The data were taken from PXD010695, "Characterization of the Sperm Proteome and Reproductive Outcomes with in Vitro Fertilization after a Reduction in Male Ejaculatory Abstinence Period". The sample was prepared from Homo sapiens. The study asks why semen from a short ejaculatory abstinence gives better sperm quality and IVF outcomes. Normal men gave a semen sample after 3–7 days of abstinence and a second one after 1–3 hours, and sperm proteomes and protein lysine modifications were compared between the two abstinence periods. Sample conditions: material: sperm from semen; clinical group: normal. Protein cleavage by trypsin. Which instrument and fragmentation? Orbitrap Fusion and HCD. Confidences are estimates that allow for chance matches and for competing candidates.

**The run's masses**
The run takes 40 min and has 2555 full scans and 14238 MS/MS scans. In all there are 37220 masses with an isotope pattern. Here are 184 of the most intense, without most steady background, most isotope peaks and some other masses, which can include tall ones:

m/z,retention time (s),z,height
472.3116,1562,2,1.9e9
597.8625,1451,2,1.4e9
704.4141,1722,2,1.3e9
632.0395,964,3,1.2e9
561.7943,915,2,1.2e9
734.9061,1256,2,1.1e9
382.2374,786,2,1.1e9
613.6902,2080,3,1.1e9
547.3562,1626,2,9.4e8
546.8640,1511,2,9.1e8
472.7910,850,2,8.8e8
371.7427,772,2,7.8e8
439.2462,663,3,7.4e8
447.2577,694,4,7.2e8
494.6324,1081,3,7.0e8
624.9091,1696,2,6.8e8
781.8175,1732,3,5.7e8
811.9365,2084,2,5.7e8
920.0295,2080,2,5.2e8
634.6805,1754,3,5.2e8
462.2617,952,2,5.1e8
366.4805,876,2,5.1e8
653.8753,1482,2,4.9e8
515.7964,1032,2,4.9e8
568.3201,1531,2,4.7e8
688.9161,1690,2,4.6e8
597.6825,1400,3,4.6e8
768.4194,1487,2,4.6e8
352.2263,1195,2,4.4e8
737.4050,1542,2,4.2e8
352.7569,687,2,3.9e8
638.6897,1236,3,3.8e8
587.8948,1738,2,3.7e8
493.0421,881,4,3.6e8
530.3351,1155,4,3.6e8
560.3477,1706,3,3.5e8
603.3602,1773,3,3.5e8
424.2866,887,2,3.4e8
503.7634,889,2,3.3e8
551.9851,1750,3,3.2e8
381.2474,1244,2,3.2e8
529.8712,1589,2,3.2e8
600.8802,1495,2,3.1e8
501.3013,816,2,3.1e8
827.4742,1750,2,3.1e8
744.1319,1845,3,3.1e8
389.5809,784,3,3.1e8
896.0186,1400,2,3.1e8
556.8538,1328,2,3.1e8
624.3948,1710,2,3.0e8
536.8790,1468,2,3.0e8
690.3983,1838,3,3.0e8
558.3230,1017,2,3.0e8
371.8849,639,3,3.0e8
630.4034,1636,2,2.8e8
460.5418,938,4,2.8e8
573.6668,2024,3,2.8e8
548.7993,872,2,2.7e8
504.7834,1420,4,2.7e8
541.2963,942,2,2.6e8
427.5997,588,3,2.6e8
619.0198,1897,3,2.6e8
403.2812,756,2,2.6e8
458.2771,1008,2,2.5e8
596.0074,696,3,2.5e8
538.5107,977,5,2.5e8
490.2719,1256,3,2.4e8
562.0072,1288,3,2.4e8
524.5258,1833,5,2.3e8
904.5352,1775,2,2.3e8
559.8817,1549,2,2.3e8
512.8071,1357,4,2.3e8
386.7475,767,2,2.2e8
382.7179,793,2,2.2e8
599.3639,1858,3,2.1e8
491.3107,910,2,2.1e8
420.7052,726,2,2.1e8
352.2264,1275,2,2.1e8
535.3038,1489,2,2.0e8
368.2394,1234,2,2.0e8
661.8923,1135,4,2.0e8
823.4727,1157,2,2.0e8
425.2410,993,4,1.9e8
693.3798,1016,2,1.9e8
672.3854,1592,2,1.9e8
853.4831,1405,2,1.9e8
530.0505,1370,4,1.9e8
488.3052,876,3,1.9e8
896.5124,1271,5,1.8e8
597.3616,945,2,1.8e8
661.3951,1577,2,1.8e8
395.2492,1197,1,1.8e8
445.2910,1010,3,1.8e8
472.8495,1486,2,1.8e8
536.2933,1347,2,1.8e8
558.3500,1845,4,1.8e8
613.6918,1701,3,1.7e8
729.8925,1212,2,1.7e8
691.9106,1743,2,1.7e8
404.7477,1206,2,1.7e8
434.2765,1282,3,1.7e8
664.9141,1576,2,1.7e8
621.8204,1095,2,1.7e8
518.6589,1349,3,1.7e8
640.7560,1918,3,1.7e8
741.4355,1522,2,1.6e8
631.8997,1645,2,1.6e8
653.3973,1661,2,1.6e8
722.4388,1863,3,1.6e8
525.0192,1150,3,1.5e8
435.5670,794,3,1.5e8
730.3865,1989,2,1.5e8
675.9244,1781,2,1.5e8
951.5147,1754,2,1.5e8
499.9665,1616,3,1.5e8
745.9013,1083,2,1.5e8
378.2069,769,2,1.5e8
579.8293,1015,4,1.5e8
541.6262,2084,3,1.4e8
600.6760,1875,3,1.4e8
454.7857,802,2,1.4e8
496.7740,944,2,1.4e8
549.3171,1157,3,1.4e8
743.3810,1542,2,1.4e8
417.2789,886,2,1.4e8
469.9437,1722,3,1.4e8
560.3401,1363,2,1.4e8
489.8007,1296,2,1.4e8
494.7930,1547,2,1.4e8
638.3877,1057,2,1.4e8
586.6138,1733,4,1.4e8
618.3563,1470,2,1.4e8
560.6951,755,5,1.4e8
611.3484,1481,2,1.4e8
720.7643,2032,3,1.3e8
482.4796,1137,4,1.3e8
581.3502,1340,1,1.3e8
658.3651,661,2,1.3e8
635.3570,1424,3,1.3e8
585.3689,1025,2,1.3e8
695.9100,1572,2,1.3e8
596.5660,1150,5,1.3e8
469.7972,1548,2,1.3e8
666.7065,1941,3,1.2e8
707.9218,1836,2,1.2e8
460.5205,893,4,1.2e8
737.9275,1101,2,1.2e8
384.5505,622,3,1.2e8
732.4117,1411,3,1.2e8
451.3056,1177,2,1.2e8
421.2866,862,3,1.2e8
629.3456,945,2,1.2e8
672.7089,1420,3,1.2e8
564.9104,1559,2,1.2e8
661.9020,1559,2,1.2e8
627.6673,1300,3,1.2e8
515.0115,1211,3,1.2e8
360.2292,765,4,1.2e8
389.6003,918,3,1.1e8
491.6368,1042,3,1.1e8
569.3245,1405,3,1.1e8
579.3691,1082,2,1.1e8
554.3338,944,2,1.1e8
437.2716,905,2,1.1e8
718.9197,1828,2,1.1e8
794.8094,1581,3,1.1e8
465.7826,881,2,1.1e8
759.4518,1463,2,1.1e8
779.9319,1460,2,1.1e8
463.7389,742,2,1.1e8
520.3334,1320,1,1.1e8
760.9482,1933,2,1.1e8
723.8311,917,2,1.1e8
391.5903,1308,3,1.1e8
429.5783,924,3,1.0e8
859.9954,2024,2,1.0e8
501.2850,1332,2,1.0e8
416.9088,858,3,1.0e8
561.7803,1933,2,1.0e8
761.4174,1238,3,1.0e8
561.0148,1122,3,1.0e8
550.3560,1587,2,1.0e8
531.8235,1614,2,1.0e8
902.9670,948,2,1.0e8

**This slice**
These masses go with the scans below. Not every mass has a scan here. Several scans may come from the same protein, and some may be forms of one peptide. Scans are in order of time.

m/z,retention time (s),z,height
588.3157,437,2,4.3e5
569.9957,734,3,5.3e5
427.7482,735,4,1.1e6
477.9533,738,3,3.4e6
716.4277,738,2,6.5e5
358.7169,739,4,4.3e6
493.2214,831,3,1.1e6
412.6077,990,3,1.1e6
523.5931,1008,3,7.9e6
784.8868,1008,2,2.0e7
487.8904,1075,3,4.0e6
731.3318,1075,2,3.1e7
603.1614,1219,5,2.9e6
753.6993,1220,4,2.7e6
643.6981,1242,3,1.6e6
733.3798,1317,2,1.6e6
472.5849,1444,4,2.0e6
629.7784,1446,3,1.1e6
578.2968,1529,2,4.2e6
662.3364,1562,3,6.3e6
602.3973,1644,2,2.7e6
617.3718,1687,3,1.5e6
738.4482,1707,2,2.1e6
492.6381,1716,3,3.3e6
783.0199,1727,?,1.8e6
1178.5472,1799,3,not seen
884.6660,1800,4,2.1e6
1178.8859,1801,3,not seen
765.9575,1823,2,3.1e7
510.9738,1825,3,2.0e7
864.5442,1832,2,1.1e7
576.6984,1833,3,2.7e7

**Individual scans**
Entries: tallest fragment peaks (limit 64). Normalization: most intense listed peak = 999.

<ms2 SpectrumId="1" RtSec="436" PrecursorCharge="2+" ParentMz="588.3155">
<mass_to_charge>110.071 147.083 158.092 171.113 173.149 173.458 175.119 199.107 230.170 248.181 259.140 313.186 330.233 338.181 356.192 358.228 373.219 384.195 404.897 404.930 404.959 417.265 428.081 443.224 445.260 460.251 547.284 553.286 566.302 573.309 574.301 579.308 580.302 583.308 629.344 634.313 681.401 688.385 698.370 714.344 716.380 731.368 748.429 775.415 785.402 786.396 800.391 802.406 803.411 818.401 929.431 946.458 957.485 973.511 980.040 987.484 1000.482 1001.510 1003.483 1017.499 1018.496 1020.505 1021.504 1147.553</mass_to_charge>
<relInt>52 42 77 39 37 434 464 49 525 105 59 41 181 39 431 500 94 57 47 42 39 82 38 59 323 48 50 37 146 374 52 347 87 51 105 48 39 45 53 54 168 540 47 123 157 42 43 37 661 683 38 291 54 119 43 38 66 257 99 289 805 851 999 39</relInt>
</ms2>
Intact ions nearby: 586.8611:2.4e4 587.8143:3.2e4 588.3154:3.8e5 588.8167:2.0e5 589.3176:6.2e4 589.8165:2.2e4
Peptide matches:
  [TMT6plex]-QSPSSSPTR, 0.99
Protein: Choline-phosphate cytidylyltransferase A (PCYT1A, P49585)
Peak assignments:
mz,ion
158.092,y1-NH3
171.113,int(PT-CO)
175.119,y1
199.107,int(PT)
230.170,intact tag
259.140,y2-NH3
330.233,a1
356.192,y3-NH3
358.228,b1
373.219,y3
417.265,a2
443.224,y4-NH3
445.260,b2
460.251,y4
547.284,y5
579.308,precursor-H2O^2
629.344,b4
634.313,y6
688.385,a5
698.370,b5-H2O
714.344,y7-NH3
716.380,b5
731.368,y7
775.415,a6
785.402,b6-H2O
800.391,y8-H2O
803.411,b6
818.401,y8
973.511,a8
1001.510,b8

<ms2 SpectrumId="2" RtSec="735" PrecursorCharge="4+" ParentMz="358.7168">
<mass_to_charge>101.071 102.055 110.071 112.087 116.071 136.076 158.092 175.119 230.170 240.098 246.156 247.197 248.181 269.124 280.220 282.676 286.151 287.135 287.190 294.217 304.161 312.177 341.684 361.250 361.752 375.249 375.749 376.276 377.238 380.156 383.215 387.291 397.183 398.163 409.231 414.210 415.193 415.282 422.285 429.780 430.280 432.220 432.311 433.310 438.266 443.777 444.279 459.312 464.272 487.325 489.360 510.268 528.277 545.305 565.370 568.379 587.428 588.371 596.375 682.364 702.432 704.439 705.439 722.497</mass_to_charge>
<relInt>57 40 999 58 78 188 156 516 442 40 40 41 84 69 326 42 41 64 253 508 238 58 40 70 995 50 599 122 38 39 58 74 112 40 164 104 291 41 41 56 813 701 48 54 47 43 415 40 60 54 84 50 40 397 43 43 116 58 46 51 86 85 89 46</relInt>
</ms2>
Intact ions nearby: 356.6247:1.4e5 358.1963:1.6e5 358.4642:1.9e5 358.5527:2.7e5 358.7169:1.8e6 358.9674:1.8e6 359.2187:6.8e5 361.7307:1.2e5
Peptide matches:
  [TMT6plex]-K[TMT6plex]YHLQER, 0.99
Protein: Choline-phosphate cytidylyltransferase A (PCYT1A, P49585)
Peak assignments:
mz,ion
101.071,immonium Q
102.055,immonium E
110.071,immonium H
112.087,immonium R-NH3
136.076,immonium Y
158.092,y1-NH3
175.119,y1
230.170,intact tag
286.151,y2-H2O
287.135,y2-NH3
294.217,b1^2
304.161,y2
341.684,y5^2
375.749,b2^2
414.210,y3-H2O
415.193,y3-NH3
432.220,y3
444.279,b3^2
528.277,y4-NH3
545.305,y4
587.428,b1
682.364,y5
722.497,a2

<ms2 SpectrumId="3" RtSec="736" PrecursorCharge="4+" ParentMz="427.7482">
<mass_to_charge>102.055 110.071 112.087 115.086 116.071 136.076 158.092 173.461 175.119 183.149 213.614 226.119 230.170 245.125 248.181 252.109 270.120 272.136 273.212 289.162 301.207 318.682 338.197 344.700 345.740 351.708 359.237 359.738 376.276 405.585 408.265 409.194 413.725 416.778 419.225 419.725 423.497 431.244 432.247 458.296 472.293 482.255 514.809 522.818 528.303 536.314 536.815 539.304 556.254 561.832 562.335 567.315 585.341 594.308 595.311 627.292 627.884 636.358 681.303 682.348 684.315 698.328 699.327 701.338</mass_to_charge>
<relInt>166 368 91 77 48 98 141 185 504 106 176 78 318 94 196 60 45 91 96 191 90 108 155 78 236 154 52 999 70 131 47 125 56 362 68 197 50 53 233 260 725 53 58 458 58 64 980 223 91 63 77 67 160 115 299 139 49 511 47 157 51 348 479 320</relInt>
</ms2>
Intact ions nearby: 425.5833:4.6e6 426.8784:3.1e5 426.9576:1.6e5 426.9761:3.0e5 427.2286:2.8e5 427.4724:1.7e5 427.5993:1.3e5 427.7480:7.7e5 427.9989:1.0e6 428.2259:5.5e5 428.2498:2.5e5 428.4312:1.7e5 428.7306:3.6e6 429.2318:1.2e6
Peptide matches:
  [TMT6plex]-MK[TMT6plex]PQEPIHNR, 0.99
Protein: Phosphatidylinositol-3,5-bisphosphate 3-phosphatase MTMR2 (MTMR2, Q13614)
Peak assignments:
mz,ion
102.055,immonium E
110.071,immonium H
112.087,immonium R-NH3
158.092,y1-NH3
175.119,y1
213.614,y3^2
226.119,int(PQ)
230.170,intact tag
252.109,int(HN)
272.136,y2-NH3
289.162,y2
318.682,y5^2
359.738,b2^2
408.265,b3^2
409.194,y3-NH3
423.497,precursor-NH3^4
472.293,b4^2
528.303,b5-NH3^2
536.815,b5^2
539.304,y4
585.341,b6^2
636.358,y5

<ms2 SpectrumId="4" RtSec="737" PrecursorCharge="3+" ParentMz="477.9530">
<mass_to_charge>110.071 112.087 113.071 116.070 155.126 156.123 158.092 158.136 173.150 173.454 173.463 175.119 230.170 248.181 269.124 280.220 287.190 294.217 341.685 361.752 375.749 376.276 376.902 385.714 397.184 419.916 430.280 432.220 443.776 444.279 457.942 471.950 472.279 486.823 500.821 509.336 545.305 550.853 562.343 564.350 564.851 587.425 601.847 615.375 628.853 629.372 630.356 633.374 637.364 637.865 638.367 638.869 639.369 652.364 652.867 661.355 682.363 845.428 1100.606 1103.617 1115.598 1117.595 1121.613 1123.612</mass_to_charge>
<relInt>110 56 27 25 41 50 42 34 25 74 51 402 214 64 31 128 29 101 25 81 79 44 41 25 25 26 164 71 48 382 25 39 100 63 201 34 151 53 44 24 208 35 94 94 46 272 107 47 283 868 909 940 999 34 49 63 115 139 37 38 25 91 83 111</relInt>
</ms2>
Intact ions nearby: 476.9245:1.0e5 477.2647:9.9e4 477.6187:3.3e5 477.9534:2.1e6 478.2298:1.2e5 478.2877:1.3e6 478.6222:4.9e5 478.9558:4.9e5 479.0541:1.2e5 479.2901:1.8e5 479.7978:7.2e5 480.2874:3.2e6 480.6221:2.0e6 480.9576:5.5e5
The same neutral mass as scan 2, at another charge and at about the same time. Recurring here: scan 2's b1^2, b2^2, b3^2, y1, y3, y4, y5 and y5^2.
Peptide matches:
  [TMT6plex]-K[TMT6plex]YHLQER, 0.99
Protein: Choline-phosphate cytidylyltransferase A (PCYT1A, P49585)
Peak assignments:
mz,ion
110.071,immonium H
112.087,immonium R-NH3
158.092,y1-NH3
175.119,y1
230.170,intact tag
294.217,b1^2
341.685,y5^2
375.749,b2^2
432.220,y3
444.279,b3^2
471.950,precursor-H2O^3
472.279,precursor-NH3^3
500.821,b4^2
545.305,y4
564.851,b5^2
587.425,b1
629.372,b6^2
682.363,y5
845.428,y6

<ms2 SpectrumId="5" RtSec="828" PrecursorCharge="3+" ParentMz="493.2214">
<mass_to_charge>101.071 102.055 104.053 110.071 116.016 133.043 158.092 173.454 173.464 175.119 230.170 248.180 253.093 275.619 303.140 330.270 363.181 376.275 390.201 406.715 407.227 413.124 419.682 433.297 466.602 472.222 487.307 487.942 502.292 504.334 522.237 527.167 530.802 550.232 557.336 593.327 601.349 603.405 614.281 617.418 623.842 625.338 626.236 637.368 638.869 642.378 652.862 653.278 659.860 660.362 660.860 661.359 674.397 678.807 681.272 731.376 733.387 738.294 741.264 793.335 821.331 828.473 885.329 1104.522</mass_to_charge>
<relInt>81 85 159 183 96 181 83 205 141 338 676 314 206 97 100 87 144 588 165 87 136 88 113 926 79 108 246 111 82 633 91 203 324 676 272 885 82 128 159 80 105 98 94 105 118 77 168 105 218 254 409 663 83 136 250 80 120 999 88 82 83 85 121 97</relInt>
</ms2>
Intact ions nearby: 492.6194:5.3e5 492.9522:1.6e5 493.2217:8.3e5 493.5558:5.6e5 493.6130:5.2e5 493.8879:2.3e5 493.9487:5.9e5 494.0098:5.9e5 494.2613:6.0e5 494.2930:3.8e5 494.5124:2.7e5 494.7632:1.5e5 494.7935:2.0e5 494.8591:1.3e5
Peptide matches:
  [TMT6plex]-C[Carbamidomethyl]C[Carbamidomethyl]MGM[Oxidation]C[Carbamidomethyl]GK[TMT6plex], 0.99
Protein: Antileukoproteinase (SLPI, P03973)
Peak assignments:
mz,ion
104.053,immonium M
133.043,immonium C(cam)
230.170,intact tag
376.275,y1
390.201,b1
433.297,y2
522.237,a2
550.232,b2
593.327,y3
653.278,a3
681.272,b3
733.387,y5-CH4SO
738.294,b4
821.331,b5-CH4SO
885.329,b5

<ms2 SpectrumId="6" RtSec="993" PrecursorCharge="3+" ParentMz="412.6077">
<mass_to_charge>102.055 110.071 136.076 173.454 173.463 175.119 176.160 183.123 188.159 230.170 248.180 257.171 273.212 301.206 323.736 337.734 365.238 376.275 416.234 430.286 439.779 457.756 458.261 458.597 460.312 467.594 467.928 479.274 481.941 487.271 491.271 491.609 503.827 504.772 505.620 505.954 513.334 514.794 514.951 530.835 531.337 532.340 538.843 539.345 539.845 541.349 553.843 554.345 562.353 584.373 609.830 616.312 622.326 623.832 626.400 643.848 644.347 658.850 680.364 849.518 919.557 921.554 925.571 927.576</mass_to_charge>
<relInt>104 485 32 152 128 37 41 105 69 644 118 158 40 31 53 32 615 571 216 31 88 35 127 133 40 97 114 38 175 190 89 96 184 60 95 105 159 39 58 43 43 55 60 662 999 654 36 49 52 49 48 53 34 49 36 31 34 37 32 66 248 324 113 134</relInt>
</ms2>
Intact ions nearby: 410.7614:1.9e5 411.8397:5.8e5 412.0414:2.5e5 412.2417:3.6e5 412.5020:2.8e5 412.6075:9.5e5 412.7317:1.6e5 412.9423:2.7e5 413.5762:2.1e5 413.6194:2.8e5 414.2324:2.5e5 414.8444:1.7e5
Peptide matches: unknown

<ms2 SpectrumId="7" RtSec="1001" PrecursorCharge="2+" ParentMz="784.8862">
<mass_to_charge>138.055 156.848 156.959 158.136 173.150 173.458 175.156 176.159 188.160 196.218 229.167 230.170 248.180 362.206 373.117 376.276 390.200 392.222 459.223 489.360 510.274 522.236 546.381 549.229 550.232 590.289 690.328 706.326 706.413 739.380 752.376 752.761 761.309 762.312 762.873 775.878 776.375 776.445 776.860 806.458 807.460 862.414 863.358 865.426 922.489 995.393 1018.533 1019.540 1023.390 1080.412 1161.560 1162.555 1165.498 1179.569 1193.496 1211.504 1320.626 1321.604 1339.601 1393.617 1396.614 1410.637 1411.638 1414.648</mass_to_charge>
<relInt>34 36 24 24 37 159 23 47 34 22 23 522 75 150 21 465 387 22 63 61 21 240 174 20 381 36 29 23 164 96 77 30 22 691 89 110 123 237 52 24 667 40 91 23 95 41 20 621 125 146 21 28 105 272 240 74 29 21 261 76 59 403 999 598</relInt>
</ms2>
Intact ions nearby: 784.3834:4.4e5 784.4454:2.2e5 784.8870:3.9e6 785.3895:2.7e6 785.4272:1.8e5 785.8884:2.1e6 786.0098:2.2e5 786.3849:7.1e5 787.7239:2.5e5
Peptide matches:
  [TMT6plex]-C[Carbamidomethyl]C[Carbamidomethyl]PDTC[Carbamidomethyl]GIK[TMT6plex], 0.99
Protein: Antileukoproteinase (SLPI, P03973)
Peak assignments:
mz,ion
230.170,intact tag
362.206,a1
373.117,int(C[Carbamidomethyl]PD)
376.276,y1
390.200,b1
489.360,y2
510.274,y7^2
522.236,a2
546.381,y3
550.232,b2
590.289,y8^2
706.413,y4
762.312,b4
775.878,precursor-H2O^2
776.375,precursor-NH3^2
807.460,y5
863.358,b5
922.489,y6
995.393,a6
1019.540,y7
1023.390,b6
1080.412,b7
1161.560,y8-H2O
1162.555,y8-H2O+i
1165.498,a8
1179.569,y8
1193.496,b8

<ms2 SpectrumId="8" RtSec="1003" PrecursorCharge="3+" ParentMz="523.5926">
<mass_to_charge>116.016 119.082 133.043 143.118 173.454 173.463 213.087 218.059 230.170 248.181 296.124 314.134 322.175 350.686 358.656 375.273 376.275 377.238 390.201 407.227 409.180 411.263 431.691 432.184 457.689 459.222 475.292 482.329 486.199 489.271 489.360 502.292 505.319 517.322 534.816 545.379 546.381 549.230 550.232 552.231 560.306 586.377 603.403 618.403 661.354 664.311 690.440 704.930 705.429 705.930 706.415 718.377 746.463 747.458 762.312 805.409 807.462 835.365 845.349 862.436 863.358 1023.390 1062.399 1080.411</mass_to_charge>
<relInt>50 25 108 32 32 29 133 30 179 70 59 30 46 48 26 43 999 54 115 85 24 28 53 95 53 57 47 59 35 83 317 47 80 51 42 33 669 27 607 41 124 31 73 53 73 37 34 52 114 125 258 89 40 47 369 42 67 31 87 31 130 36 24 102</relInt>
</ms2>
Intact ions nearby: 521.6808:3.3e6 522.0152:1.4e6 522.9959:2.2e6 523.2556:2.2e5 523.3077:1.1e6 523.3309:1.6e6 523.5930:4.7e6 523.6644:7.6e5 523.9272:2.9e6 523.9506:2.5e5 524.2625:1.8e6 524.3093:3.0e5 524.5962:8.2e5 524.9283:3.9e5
Same neutral mass as scan 7, at another charge and at about the same time. Shared peaks include that scan's b5, b6, b7, y1, y2, y3, y4 and y5.
Peptide matches:
  [TMT6plex]-C[Carbamidomethyl]C[Carbamidomethyl]PDTC[Carbamidomethyl]GIK[TMT6plex], 0.99
Protein: Antileukoproteinase (SLPI, P03973)
Peak assignments:
mz,ion
133.043,immonium C(cam)
213.087,int(PD)
218.059,int(C[Carbamidomethyl]G)
230.170,intact tag
296.124,int(PDT-H2O)
314.134,int(PDT)
376.275,y1
390.201,b1
489.360,y2
546.381,y3
550.232,b2
706.415,y4
762.312,b4
807.462,y5
835.365,a5
845.349,b5-H2O
863.358,b5
1023.390,b6
1062.399,b7-H2O
1080.411,b7

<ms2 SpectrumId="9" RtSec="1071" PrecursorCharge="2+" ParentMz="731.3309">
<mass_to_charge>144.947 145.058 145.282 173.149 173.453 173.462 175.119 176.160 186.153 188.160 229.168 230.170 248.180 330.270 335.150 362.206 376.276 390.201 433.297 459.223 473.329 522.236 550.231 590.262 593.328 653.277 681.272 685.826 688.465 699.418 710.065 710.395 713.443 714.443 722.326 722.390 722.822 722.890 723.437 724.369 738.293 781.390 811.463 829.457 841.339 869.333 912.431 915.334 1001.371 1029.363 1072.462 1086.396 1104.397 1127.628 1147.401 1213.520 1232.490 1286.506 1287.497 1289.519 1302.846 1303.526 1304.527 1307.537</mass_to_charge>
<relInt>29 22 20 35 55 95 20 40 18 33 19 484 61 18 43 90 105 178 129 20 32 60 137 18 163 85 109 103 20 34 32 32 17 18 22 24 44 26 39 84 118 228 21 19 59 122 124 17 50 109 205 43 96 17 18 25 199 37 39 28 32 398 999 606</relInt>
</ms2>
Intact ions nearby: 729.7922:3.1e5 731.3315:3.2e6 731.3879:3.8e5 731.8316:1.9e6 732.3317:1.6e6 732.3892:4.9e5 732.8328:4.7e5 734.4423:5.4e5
Relative to scan 5, the neutral mass is about 16.00 Da lighter. Shared peaks include scan 5's b1, b2, b3, b4, y1, y2 and y3. Moved by the same mass: scan 5's b5 to 869.333.
Peptide matches:
  [TMT6plex]-C[Carbamidomethyl]C[Carbamidomethyl]MGMC[Carbamidomethyl]GK[TMT6plex], 0.99
Protein: Antileukoproteinase (SLPI, P03973)
Peak assignments:
mz,ion
230.170,intact tag
362.206,a1
376.276,y1
390.201,b1
433.297,y2
522.236,a2
550.231,b2
593.328,y3
653.277,a3
681.272,b3
722.326,precursor-H2O^2
722.822,precursor-NH3^2
724.369,y4
738.293,b4
781.390,y5
841.339,a5
869.333,b5
912.431,y6
1001.371,a6
1029.363,b6
1072.462,y7

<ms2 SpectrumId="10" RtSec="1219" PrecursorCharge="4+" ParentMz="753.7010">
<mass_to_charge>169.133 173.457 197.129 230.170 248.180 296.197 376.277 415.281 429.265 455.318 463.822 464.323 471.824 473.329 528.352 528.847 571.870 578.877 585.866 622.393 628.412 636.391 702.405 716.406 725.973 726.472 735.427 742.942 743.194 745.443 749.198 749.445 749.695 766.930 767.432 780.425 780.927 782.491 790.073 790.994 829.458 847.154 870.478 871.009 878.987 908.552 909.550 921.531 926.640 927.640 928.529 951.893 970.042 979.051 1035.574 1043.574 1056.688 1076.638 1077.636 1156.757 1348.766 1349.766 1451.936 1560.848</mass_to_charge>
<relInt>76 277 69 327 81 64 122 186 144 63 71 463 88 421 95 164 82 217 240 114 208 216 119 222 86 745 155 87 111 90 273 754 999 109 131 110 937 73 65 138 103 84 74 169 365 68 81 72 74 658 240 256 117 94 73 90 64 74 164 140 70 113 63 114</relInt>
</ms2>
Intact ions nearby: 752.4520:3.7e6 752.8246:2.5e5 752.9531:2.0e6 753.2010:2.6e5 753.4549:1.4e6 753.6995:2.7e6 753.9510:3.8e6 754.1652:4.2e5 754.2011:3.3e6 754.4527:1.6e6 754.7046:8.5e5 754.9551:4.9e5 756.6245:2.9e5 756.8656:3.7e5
Peptide matches:
  [TMT6plex]-IK[TMT6plex]ELNNTC[Carbamidomethyl]EPVVTQPK[TMT6plex]PK[TMT6plex], 0.99
Protein: Heat shock protein 105 kDa (HSPH1, Q92598)
Peak assignments:
mz,ion
169.133,int(PV-CO)
197.129,int(PV)
230.170,intact tag
296.197,int(PVV)
376.277,y1
415.281,b3^2
455.318,y2-H2O
464.323,y4^2
471.824,b4^2
473.329,y2
528.352,y5^2
528.847,b5^2
578.877,y6^2
585.866,b6^2
628.412,y7^2
636.391,b7^2
716.406,b8^2
726.472,y9^2
749.198,precursor-H2O^4
749.445,precursor-NH3^4
749.695,precursor-NH3^4+i
780.927,b9^2
790.994,y10^2
829.458,b10^2
847.154,b16^3
870.478,b11-NH3^2
871.009,y11^2
878.987,b11^2
921.531,y12^2
927.640,y4
928.529,b12^2
970.042,b13-H2O^2
979.051,b13^2
1035.574,y14^2
1056.688,b5
1156.757,y6
1451.936,y9
1560.848,b9

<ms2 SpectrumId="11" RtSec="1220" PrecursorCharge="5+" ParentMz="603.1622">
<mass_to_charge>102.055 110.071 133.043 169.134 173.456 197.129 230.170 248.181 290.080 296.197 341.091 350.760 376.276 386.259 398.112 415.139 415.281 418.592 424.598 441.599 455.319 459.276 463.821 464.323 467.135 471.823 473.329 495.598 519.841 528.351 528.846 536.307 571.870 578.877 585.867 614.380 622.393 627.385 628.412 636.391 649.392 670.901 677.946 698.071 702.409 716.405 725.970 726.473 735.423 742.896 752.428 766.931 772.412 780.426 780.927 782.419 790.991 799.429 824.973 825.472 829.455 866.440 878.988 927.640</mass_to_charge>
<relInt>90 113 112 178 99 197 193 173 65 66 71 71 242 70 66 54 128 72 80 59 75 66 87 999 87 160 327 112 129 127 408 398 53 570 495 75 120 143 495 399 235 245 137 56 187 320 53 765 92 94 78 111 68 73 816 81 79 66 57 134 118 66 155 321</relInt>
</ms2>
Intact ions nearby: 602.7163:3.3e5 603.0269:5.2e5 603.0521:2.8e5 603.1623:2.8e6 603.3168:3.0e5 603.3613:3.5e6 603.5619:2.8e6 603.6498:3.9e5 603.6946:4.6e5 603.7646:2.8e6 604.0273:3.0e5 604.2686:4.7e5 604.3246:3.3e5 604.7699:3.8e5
Same neutral mass as scan 10, in a different charge state and at about the same time. Recurring here: scan 10's y2, y4, y4^2, y5^2, y6^2, y7^2, y9^2 and y10^2.
Peptide matches:
  [TMT6plex]-IK[TMT6plex]ELNNTC[Carbamidomethyl]EPVVTQPK[TMT6plex]PK[TMT6plex], 0.99
Protein: Heat shock protein 105 kDa (HSPH1, Q92598)
Peak assignments:
mz,ion
102.055,immonium E
133.043,immonium C(cam)
169.134,int(PV-CO)
197.129,int(PV)
230.170,intact tag
290.080,int(C[Carbamidomethyl]E)
296.197,int(PVV)
350.760,b2^2
376.276,y1
415.281,b3^2
455.319,y2-H2O
464.323,y4^2
471.823,b4^2
473.329,y2
519.841,b5-H2O^2
528.351,y5^2
528.846,b5^2
578.877,y6^2
585.867,b6^2
627.385,b7-H2O^2
628.412,y7^2
636.391,b7^2
677.946,y8^2
716.405,b8^2
726.473,y9^2
772.412,b9-NH3^2
780.927,b9^2
790.991,y10^2
829.455,b10^2
878.988,b11^2
927.640,y4

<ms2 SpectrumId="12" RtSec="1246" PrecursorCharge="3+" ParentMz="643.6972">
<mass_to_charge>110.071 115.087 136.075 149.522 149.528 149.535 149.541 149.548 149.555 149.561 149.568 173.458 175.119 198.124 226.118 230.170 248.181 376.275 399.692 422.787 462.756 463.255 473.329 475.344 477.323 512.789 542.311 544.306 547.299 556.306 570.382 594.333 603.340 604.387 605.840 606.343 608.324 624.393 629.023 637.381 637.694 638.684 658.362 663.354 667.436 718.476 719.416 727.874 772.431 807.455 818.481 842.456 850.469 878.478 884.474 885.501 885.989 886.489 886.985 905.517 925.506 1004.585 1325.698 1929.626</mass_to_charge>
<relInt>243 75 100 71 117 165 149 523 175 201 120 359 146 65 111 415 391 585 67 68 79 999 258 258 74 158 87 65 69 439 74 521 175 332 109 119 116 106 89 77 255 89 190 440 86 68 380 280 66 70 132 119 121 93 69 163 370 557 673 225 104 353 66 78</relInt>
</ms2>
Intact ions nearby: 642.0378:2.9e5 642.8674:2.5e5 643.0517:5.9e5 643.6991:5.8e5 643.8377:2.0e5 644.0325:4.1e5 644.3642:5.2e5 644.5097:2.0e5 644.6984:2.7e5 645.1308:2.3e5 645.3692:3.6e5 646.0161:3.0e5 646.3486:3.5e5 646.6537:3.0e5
Peptide matches: no confident match

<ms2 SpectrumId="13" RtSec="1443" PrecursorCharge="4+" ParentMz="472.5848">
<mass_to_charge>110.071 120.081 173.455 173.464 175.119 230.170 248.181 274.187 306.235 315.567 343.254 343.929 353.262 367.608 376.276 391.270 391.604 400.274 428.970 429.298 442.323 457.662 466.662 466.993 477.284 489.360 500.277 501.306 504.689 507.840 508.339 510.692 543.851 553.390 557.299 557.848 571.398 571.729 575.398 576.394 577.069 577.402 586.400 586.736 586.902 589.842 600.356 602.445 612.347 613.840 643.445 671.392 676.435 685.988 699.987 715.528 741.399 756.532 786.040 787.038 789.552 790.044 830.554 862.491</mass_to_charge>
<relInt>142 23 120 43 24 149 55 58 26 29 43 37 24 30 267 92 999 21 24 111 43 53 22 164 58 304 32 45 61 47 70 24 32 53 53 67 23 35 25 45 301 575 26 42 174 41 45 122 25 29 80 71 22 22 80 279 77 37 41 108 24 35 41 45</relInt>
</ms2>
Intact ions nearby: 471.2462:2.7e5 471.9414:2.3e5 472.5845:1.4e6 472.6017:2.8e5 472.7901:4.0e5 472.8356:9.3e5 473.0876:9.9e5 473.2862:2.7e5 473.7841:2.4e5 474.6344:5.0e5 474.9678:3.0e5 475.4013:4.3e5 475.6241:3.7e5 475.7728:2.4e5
Peptide matches:
  [TMT6plex]-K[TMT6plex]K[TMT6plex]IDILLK[TMT6plex], 0.99
Protein: Ubiquitin-like protein ATG12 (ATG12, O94817)
Peak assignments:
mz,ion
230.170,intact tag
315.567,b2^3
353.262,b3^3
376.276,y1
391.604,b4^3
429.298,b5^3
466.993,b6^3
489.360,y2
504.689,b7^3
586.902,b4^2
602.445,y3
643.445,b5^2
699.987,b6^2
715.528,y4
756.532,b7^2
830.554,y5

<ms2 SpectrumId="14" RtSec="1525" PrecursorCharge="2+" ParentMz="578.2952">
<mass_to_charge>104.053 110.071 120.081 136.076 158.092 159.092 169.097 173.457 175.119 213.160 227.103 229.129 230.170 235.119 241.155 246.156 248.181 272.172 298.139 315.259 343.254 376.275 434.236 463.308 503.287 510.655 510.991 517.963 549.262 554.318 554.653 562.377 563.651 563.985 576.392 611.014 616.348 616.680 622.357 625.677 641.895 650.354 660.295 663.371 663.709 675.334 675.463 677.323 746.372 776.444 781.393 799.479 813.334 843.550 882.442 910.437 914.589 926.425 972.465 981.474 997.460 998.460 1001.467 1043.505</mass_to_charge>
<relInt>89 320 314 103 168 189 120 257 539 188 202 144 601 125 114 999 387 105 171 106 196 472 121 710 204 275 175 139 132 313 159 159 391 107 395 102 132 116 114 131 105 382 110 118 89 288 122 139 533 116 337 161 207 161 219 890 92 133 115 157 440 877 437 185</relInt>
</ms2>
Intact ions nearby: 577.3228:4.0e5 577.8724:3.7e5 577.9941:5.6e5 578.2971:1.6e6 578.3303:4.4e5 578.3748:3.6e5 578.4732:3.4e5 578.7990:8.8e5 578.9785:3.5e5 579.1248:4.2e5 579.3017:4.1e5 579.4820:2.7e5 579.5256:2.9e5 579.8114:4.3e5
Peptide matches:
  [TMT6plex]-LC[Carbamidomethyl]FMEAR, 0.99
Protein: KIF-binding protein (KIFBP, Q96EK5)
Peak assignments:
mz,ion
104.053,immonium M
120.081,immonium F
158.092,y1-NH3
175.119,y1
229.129,y2-NH3
230.170,intact tag
246.156,y2
315.259,a1
343.254,b1
503.287,b2
622.357,a3
650.354,b3
781.393,b4
813.334,y6
882.442,a5
910.437,b5
981.474,b6

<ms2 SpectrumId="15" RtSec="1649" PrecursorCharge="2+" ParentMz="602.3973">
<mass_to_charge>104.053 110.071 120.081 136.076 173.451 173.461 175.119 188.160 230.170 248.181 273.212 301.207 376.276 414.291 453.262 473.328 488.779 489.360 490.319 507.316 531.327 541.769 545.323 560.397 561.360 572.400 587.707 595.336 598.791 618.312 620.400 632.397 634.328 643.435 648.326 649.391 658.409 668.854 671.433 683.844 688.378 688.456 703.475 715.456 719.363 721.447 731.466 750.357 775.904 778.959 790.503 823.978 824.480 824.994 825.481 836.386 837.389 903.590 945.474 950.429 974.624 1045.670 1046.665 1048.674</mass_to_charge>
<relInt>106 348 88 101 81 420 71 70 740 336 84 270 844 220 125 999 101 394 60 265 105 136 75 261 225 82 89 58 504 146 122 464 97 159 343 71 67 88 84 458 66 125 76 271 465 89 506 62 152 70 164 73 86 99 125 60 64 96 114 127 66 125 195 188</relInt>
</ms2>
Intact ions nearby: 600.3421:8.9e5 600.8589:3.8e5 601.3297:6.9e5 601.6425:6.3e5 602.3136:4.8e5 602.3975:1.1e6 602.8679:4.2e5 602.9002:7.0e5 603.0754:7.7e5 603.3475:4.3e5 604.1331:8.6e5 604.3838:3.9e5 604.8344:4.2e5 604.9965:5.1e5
Peptide matches:
  [TMT6plex]-ALFAVPK[TMT6plex], 0.99
Protein: Cleavage and polyadenylation specificity factor subunit 5 (NUDT21, O43809)
Peak assignments:
mz,ion
120.081,immonium F
230.170,intact tag
273.212,a1
301.207,b1
376.276,y1
414.291,b2
473.328,y2
561.360,b3
572.400,y3
632.397,b4
643.435,y4
703.475,a5
731.466,b5
790.503,y5
903.590,y6

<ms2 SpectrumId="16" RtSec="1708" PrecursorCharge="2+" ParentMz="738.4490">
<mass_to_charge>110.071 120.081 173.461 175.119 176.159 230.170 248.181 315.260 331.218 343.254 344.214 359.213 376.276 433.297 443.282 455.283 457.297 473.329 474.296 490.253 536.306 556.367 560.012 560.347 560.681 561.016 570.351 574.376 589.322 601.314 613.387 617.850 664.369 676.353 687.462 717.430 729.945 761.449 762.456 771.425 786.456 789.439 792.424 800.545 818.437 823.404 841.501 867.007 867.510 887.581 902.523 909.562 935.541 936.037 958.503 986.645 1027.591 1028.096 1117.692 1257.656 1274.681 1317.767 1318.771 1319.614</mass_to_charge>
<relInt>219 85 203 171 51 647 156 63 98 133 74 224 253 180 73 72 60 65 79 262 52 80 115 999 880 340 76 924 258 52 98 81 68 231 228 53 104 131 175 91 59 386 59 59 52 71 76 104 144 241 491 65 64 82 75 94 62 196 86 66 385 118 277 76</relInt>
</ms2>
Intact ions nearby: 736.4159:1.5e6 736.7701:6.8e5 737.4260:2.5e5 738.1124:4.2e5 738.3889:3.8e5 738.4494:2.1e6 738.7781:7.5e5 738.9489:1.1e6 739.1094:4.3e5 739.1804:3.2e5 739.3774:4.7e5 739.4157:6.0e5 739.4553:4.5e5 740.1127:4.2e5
Peptide matches:
  [TMT6plex]-EMVSLLPTK[TMT6plex], 0.99
Protein: KIF-binding protein (KIFBP, Q96EK5)
Peak assignments:
mz,ion
230.170,intact tag
331.218,a1
359.213,b1
376.276,y1
490.253,b2
556.367,y3-H2O
574.376,y3
589.322,b3
676.353,b4
687.462,y4
771.425,b5-H2O
789.439,b5
800.545,y5
887.581,y6
902.523,b6
986.645,y7
1117.692,y8

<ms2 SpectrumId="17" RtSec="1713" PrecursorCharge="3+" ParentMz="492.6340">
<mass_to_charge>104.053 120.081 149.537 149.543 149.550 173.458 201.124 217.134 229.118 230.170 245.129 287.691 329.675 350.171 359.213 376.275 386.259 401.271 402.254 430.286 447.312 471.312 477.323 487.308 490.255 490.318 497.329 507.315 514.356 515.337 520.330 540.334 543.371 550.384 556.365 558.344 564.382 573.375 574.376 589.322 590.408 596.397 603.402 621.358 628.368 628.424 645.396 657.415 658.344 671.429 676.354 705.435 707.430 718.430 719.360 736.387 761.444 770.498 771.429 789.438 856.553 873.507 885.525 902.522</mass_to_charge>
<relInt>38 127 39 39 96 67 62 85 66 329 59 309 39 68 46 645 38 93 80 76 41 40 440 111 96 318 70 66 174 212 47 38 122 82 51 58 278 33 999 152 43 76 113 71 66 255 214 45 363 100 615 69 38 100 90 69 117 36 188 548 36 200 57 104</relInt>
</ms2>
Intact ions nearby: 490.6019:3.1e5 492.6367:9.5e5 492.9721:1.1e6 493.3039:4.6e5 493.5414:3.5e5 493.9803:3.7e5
The same neutral mass as scan 16, in a different charge state and at about the same time. Recurring here: scan 16's b1, b2, b3, b4, b5, b6, y1 and y3.
Peptide matches:
  [TMT6plex]-EMVSLLPTK[TMT6plex], 0.99
Protein: KIF-binding protein (KIFBP, Q96EK5)
Peak assignments:
mz,ion
104.053,immonium M
201.124,int(SL)
230.170,intact tag
287.691,y3^2
359.213,b1
376.275,y1
477.323,y2
490.255,b2
556.365,y3-H2O
574.376,y3
589.322,b3
658.344,b4-H2O
676.354,b4
761.444,a5
771.429,b5-H2O
789.438,b5
902.522,b6

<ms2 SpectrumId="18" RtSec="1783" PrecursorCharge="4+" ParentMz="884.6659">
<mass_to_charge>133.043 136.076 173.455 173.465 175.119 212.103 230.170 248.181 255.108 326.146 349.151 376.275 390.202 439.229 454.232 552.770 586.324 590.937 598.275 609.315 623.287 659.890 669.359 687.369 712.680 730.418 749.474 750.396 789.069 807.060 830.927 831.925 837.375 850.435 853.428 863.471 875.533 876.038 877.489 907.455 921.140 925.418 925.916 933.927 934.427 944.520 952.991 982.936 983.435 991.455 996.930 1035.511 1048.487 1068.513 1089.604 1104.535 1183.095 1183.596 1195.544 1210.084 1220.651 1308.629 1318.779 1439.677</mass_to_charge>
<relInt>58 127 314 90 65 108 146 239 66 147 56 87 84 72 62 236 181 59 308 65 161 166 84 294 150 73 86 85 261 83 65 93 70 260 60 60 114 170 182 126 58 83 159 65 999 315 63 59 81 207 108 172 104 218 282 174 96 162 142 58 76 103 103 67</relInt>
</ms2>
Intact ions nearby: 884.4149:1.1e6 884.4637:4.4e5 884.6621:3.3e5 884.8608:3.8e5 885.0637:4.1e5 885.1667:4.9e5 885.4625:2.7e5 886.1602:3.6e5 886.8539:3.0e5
Peptide matches:
  [TMT6plex]-C[Carbamidomethyl]PVTYGQC[Carbamidomethyl]LMLNPPNFC[Carbamidomethyl]EMDGQC[Carbamidomethyl]K[TMT6plex]R picked at isotope +2, 0.85
  [TMT6plex]-C[Carbamidomethyl]PVTYGQC[Carbamidomethyl]LMLN[Deamidated]PPNFC[Carbamidomethyl]EMDGQC[Carbamidomethyl]K[TMT6plex]R picked at isotope +1, 0.10
Protein: Antileukoproteinase (SLPI, P03973)
Peak assignments, taking the likeliest candidate:
mz,ion
133.043,immonium C(cam)
136.076,immonium Y
175.119,y1
212.103,int(NP)
230.170,intact tag
349.151,int(YGQ)
390.202,b1
586.324,b3
590.937,y12^3
623.287,y13^3
669.359,b4-H2O
687.369,b4
837.375,y11^2
850.435,b5
877.489,y5
907.455,b6
925.418,y13-H2O^2
925.916,y13-NH3^2
934.427,y13^2
982.936,y14-NH3^2
983.435,y14-NH3^2+i
991.455,y14^2
1035.511,b7
1195.544,b8
1308.629,b9
1439.677,b10

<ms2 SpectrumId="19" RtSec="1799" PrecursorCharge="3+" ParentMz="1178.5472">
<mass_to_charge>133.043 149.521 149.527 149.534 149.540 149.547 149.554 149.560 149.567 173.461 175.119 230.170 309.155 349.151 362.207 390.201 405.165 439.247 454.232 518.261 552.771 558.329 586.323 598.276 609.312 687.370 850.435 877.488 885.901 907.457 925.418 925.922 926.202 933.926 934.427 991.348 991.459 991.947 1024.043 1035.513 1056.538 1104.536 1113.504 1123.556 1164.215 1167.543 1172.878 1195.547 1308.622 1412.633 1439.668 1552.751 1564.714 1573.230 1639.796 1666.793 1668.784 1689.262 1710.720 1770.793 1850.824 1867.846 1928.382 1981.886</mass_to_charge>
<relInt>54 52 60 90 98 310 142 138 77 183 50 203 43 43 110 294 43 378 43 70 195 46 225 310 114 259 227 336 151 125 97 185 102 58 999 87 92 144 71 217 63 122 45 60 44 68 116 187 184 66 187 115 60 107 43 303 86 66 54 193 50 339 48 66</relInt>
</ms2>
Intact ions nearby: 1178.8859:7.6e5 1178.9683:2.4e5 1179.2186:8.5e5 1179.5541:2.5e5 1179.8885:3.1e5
Peptide matches:
  [TMT6plex]-C[Carbamidomethyl]PVTYGQC[Carbamidomethyl]LMLNPPNFC[Carbamidomethyl]EMDGQC[Carbamidomethyl]K[TMT6plex]R, 0.99
Protein: Antileukoproteinase (SLPI, P03973)
Peak assignments:
mz,ion
133.043,immonium C(cam)
175.119,y1
230.170,intact tag
309.155,int(NPP)
349.151,int(YGQ)
362.207,a1
390.201,b1
405.165,int(C[Carbamidomethyl]LM)
439.247,y5^2
518.261,int(PVTYG)
558.329,a3
586.323,b3
687.370,b4
850.435,b5
877.488,y5
885.901,y12^2
907.457,b6
925.418,y13-H2O^2
925.922,y13-NH3^2
934.427,y13^2
1035.513,b7
1113.504,y16^2
1123.556,y7
1167.543,a8
1172.878,precursor-NH3^3
1195.547,b8
1308.622,b9
1412.633,y9
1439.668,b10
1552.751,b11
1666.793,b12
1770.793,y12
1850.824,y13-NH3
1867.846,y13
1981.886,y14

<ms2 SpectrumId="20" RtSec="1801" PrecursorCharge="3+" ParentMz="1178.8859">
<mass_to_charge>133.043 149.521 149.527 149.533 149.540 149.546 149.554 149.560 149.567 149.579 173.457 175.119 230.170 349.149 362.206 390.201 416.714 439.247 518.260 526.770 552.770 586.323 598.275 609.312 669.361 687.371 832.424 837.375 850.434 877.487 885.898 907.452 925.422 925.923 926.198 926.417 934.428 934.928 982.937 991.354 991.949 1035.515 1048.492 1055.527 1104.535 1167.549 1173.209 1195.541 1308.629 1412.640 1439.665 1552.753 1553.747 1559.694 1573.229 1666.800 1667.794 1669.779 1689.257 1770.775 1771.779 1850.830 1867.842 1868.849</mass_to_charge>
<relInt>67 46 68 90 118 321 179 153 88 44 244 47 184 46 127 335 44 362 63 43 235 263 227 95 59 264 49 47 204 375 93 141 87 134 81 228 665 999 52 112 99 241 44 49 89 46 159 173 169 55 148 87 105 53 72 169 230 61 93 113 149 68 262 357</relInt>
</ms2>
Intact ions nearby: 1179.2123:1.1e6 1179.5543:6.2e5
Peptide matches:
  [TMT6plex]-C[Carbamidomethyl]PVTYGQC[Carbamidomethyl]LMLNPPNFC[Carbamidomethyl]EMDGQC[Carbamidomethyl]K[TMT6plex]R picked at isotope +1, 0.75
  [TMT6plex]-C[Carbamidomethyl]PVTYGQC[Carbamidomethyl]LMLN[Deamidated]PPNFC[Carbamidomethyl]EMDGQC[Carbamidomethyl]K[TMT6plex]R, 0.25
Protein: Antileukoproteinase (SLPI, P03973)
Peak assignments, taking the likeliest candidate:
mz,ion
133.043,immonium C(cam)
175.119,y1
230.170,intact tag
349.149,int(YGQ)
362.206,a1
390.201,b1
439.247,y5^2
518.260,int(PVTYG)
586.323,b3
669.361,b4-H2O
687.371,b4
832.424,b5-H2O
837.375,y11^2
850.434,b5
877.487,y5
885.898,y12^2
907.452,b6
925.422,y13-H2O^2
925.923,y13-NH3^2
926.417,y13-NH3^2+i
934.428,y13^2
934.928,y13^2+i
982.937,y14-NH3^2
1035.515,b7
1167.549,a8
1195.541,b8
1308.629,b9
1412.640,y9
1439.665,b10
1552.753,b11
1553.747,b11+i
1559.694,y10
1666.800,b12
1667.794,b12+i
1770.775,y12
1771.779,y12+i
1850.830,y13-NH3
1867.842,y13
1868.849,y13+i

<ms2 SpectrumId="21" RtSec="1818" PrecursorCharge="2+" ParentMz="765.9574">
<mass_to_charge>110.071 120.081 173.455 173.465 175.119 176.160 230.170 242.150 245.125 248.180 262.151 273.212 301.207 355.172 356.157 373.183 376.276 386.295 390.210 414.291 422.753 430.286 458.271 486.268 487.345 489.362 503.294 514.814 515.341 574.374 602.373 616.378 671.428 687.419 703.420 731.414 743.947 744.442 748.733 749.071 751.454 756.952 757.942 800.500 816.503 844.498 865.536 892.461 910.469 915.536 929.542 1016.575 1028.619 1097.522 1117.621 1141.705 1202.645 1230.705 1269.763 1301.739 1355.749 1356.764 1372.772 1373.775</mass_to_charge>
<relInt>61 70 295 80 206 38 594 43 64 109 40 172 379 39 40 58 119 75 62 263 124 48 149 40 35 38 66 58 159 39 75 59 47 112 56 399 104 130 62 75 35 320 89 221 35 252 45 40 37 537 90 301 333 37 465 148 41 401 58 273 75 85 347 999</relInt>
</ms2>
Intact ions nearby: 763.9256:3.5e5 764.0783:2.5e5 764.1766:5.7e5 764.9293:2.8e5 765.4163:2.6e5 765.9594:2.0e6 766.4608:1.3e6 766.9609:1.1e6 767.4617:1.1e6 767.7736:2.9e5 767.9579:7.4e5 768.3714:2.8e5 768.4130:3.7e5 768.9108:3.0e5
Peptide matches:
  [TMT6plex]-ALTSEIALLQSR, 0.99
Protein: Dolichyl-diphosphooligosaccharide--protein glycosyltransferase subunit 1 (RPN1, P04843)
Peak assignments:
mz,ion
175.119,y1
230.170,intact tag
242.150,int(LQ)
245.125,y2-NH3
262.151,y2
273.212,a1
301.207,b1
373.183,y3-NH3
386.295,a2
390.210,y3
414.291,b2
486.268,y4-NH3
487.345,a3
503.294,y4
515.341,b3
574.374,a4
602.373,b4
616.378,y5
687.419,y6
703.420,a5
731.414,b5
756.952,precursor-H2O^2
800.500,y7
816.503,a6
844.498,b6
915.536,b7
929.542,y8
1016.575,y9
1028.619,b8
1117.621,y10
1141.705,b9
1230.705,y11
1269.763,b10

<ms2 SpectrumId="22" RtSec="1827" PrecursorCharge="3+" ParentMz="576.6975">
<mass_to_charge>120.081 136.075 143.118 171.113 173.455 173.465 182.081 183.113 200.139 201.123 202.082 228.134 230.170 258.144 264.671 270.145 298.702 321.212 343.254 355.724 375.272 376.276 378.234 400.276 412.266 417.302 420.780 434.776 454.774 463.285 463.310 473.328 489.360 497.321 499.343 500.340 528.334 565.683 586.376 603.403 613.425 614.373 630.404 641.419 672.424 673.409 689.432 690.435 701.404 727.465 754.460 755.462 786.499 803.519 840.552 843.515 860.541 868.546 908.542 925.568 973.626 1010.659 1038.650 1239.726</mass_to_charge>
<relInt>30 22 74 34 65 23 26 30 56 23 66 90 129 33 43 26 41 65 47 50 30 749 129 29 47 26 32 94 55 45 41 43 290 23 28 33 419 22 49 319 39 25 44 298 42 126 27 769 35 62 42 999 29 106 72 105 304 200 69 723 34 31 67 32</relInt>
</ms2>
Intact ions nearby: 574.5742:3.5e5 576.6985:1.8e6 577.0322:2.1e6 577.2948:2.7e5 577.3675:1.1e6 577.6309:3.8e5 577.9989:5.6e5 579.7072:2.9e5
Peptide matches:
  [TMT6plex]-LGQLNIGISNIK[TMT6plex], 0.99
Protein: Glycerol kinase 3 (GK3, Q14409)
Peak assignments:
mz,ion
143.118,int(IG-CO)
171.113,int(IG)
183.113,int(IS-H2O)
200.139,int(LN-CO)
201.123,int(IS)
202.082,int(SN)
228.134,int(LN)
230.170,intact tag
258.144,int(GIS)
343.254,b1
376.276,y1
400.276,b2
489.360,y2
500.340,a3
528.334,b3
586.376,y3-NH3
603.403,y3
613.425,a4
641.419,b4
672.424,y4-H2O
673.409,y4-NH3
690.435,y4
727.465,a5
755.462,b5
786.499,y5-NH3
803.519,y5
840.552,a6
843.515,y6-NH3
860.541,y6
868.546,b6
908.542,b7-NH3
925.568,b7
973.626,y7
1010.659,a8
1038.650,b8
1239.726,b10

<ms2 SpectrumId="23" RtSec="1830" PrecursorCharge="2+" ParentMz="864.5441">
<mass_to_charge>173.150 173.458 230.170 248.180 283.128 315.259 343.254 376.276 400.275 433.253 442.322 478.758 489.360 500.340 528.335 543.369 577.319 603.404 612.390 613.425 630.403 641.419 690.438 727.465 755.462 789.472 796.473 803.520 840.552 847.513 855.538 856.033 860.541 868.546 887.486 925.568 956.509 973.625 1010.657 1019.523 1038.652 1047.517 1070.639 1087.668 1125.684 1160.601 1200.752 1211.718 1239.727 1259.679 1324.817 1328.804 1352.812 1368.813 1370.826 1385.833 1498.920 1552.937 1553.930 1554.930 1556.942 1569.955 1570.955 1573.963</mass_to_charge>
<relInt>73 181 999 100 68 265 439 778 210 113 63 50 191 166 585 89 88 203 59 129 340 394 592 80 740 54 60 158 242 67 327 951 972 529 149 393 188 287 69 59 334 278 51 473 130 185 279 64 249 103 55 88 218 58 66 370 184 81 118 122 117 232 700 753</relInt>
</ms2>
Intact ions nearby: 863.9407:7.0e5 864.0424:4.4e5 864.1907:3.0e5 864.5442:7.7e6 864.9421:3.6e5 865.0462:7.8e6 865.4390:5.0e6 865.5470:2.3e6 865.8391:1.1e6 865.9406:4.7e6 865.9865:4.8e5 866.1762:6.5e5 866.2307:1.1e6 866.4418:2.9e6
Same neutral mass as scan 22, in a different charge state and at about the same time. Recurring here: scan 22's b10, y1, y2, y3, y4, y5, y6 and y7.
Peptide matches:
  [TMT6plex]-LGQLNIGISNIK[TMT6plex], 0.99
Protein: Glycerol kinase 3 (GK3, Q14409)
Peak assignments:
mz,ion
230.170,intact tag
315.259,a1
343.254,b1
376.276,y1
400.275,b2
489.360,y2
500.340,a3
528.335,b3
603.404,y3
613.425,a4
641.419,b4
690.438,y4
727.465,a5
755.462,b5
803.520,y5
840.552,a6
855.538,precursor-H2O^2
856.033,precursor-NH3^2
860.541,y6
868.546,b6
925.568,b7
973.625,y7
1010.657,a8
1038.652,b8
1070.639,y8-NH3
1087.668,y8
1125.684,b9
1200.752,y9
1239.727,b10
1324.817,a11
1328.804,y10
1352.812,b11
1368.813,y11-NH3
1385.833,y11

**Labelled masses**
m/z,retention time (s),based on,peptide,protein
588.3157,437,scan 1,[TMT6plex]-QSPSSSPTR,PCYT1A
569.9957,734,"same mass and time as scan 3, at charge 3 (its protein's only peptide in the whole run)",[TMT6plex]-MK[TMT6plex]PQEPIHNR,MTMR2 (rests on one peptide)
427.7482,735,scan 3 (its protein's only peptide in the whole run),[TMT6plex]-MK[TMT6plex]PQEPIHNR,MTMR2 (rests on one peptide)
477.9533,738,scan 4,[TMT6plex]-K[TMT6plex]YHLQER,PCYT1A
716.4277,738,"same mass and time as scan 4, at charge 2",[TMT6plex]-K[TMT6plex]YHLQER,PCYT1A
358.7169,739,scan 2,[TMT6plex]-K[TMT6plex]YHLQER,PCYT1A
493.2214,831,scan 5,[TMT6plex]-C[Carbamidomethyl]C[Carbamidomethyl]MGM[Oxidation]C[Carbamidomethyl]GK[TMT6plex],SLPI
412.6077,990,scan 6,unlabelled,-
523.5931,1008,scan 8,[TMT6plex]-C[Carbamidomethyl]C[Carbamidomethyl]PDTC[Carbamidomethyl]GIK[TMT6plex],SLPI
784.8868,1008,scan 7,[TMT6plex]-C[Carbamidomethyl]C[Carbamidomethyl]PDTC[Carbamidomethyl]GIK[TMT6plex],SLPI
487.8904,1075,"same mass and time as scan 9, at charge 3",[TMT6plex]-C[Carbamidomethyl]C[Carbamidomethyl]MGMC[Carbamidomethyl]GK[TMT6plex],SLPI
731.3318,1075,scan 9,[TMT6plex]-C[Carbamidomethyl]C[Carbamidomethyl]MGMC[Carbamidomethyl]GK[TMT6plex],SLPI
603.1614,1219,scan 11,[TMT6plex]-IK[TMT6plex]ELNNTC[Carbamidomethyl]EPVVTQPK[TMT6plex]PK[TMT6plex],HSPH1
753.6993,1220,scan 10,[TMT6plex]-IK[TMT6plex]ELNNTC[Carbamidomethyl]EPVVTQPK[TMT6plex]PK[TMT6plex],HSPH1
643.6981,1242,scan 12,unlabelled,-
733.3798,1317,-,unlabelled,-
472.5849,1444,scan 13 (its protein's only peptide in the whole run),[TMT6plex]-K[TMT6plex]K[TMT6plex]IDILLK[TMT6plex],ATG12 (rests on one peptide)
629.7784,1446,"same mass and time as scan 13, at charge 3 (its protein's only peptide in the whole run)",[TMT6plex]-K[TMT6plex]K[TMT6plex]IDILLK[TMT6plex],ATG12 (rests on one peptide)
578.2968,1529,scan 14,[TMT6plex]-LC[Carbamidomethyl]FMEAR,KIFBP
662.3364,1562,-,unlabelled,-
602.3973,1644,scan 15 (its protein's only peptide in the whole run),[TMT6plex]-ALFAVPK[TMT6plex],NUDT21 (rests on one peptide)
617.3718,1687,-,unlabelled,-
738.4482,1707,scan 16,[TMT6plex]-EMVSLLPTK[TMT6plex],KIFBP
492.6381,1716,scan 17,[TMT6plex]-EMVSLLPTK[TMT6plex],KIFBP
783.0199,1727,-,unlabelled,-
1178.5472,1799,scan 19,[TMT6plex]-C[Carbamidomethyl]PVTYGQC[Carbamidomethyl]LMLNPPNFC[Carbamidomethyl]EMDGQC[Carbamidomethyl]K[TMT6plex]R,SLPI
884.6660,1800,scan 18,[TMT6plex]-C[Carbamidomethyl]PVTYGQC[Carbamidomethyl]LMLNPPNFC[Carbamidomethyl]EMDGQC[Carbamidomethyl]K[TMT6plex]R picked at isotope +2,SLPI
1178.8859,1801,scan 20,[TMT6plex]-C[Carbamidomethyl]PVTYGQC[Carbamidomethyl]LMLNPPNFC[Carbamidomethyl]EMDGQC[Carbamidomethyl]K[TMT6plex]R picked at isotope +1 (uncertain),SLPI
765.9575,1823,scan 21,[TMT6plex]-ALTSEIALLQSR,RPN1
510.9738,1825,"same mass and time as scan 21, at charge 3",[TMT6plex]-ALTSEIALLQSR,RPN1
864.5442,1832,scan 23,[TMT6plex]-LGQLNIGISNIK[TMT6plex],GK3
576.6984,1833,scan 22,[TMT6plex]-LGQLNIGISNIK[TMT6plex],GK3

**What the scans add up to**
- Scans 1, 2 and 4: 2 peptides of Choline-phosphate cytidylyltransferase A (PCYT1A, P49585). These scans cover residues 239-245 and 318-326 of its 367 residues.
- Scans 5, 7, 8, 9, 18, 19 and 20: 3 peptides of Antileukoproteinase (SLPI, P03973). These scans cover residues 63-71, 89-113 and 117-124 of its 132 residues.
- Scans 14, 16 and 17: 2 peptides of KIF-binding protein (KIFBP, Q96EK5). These scans cover residues 264-270 and 602-610 of its 621 residues.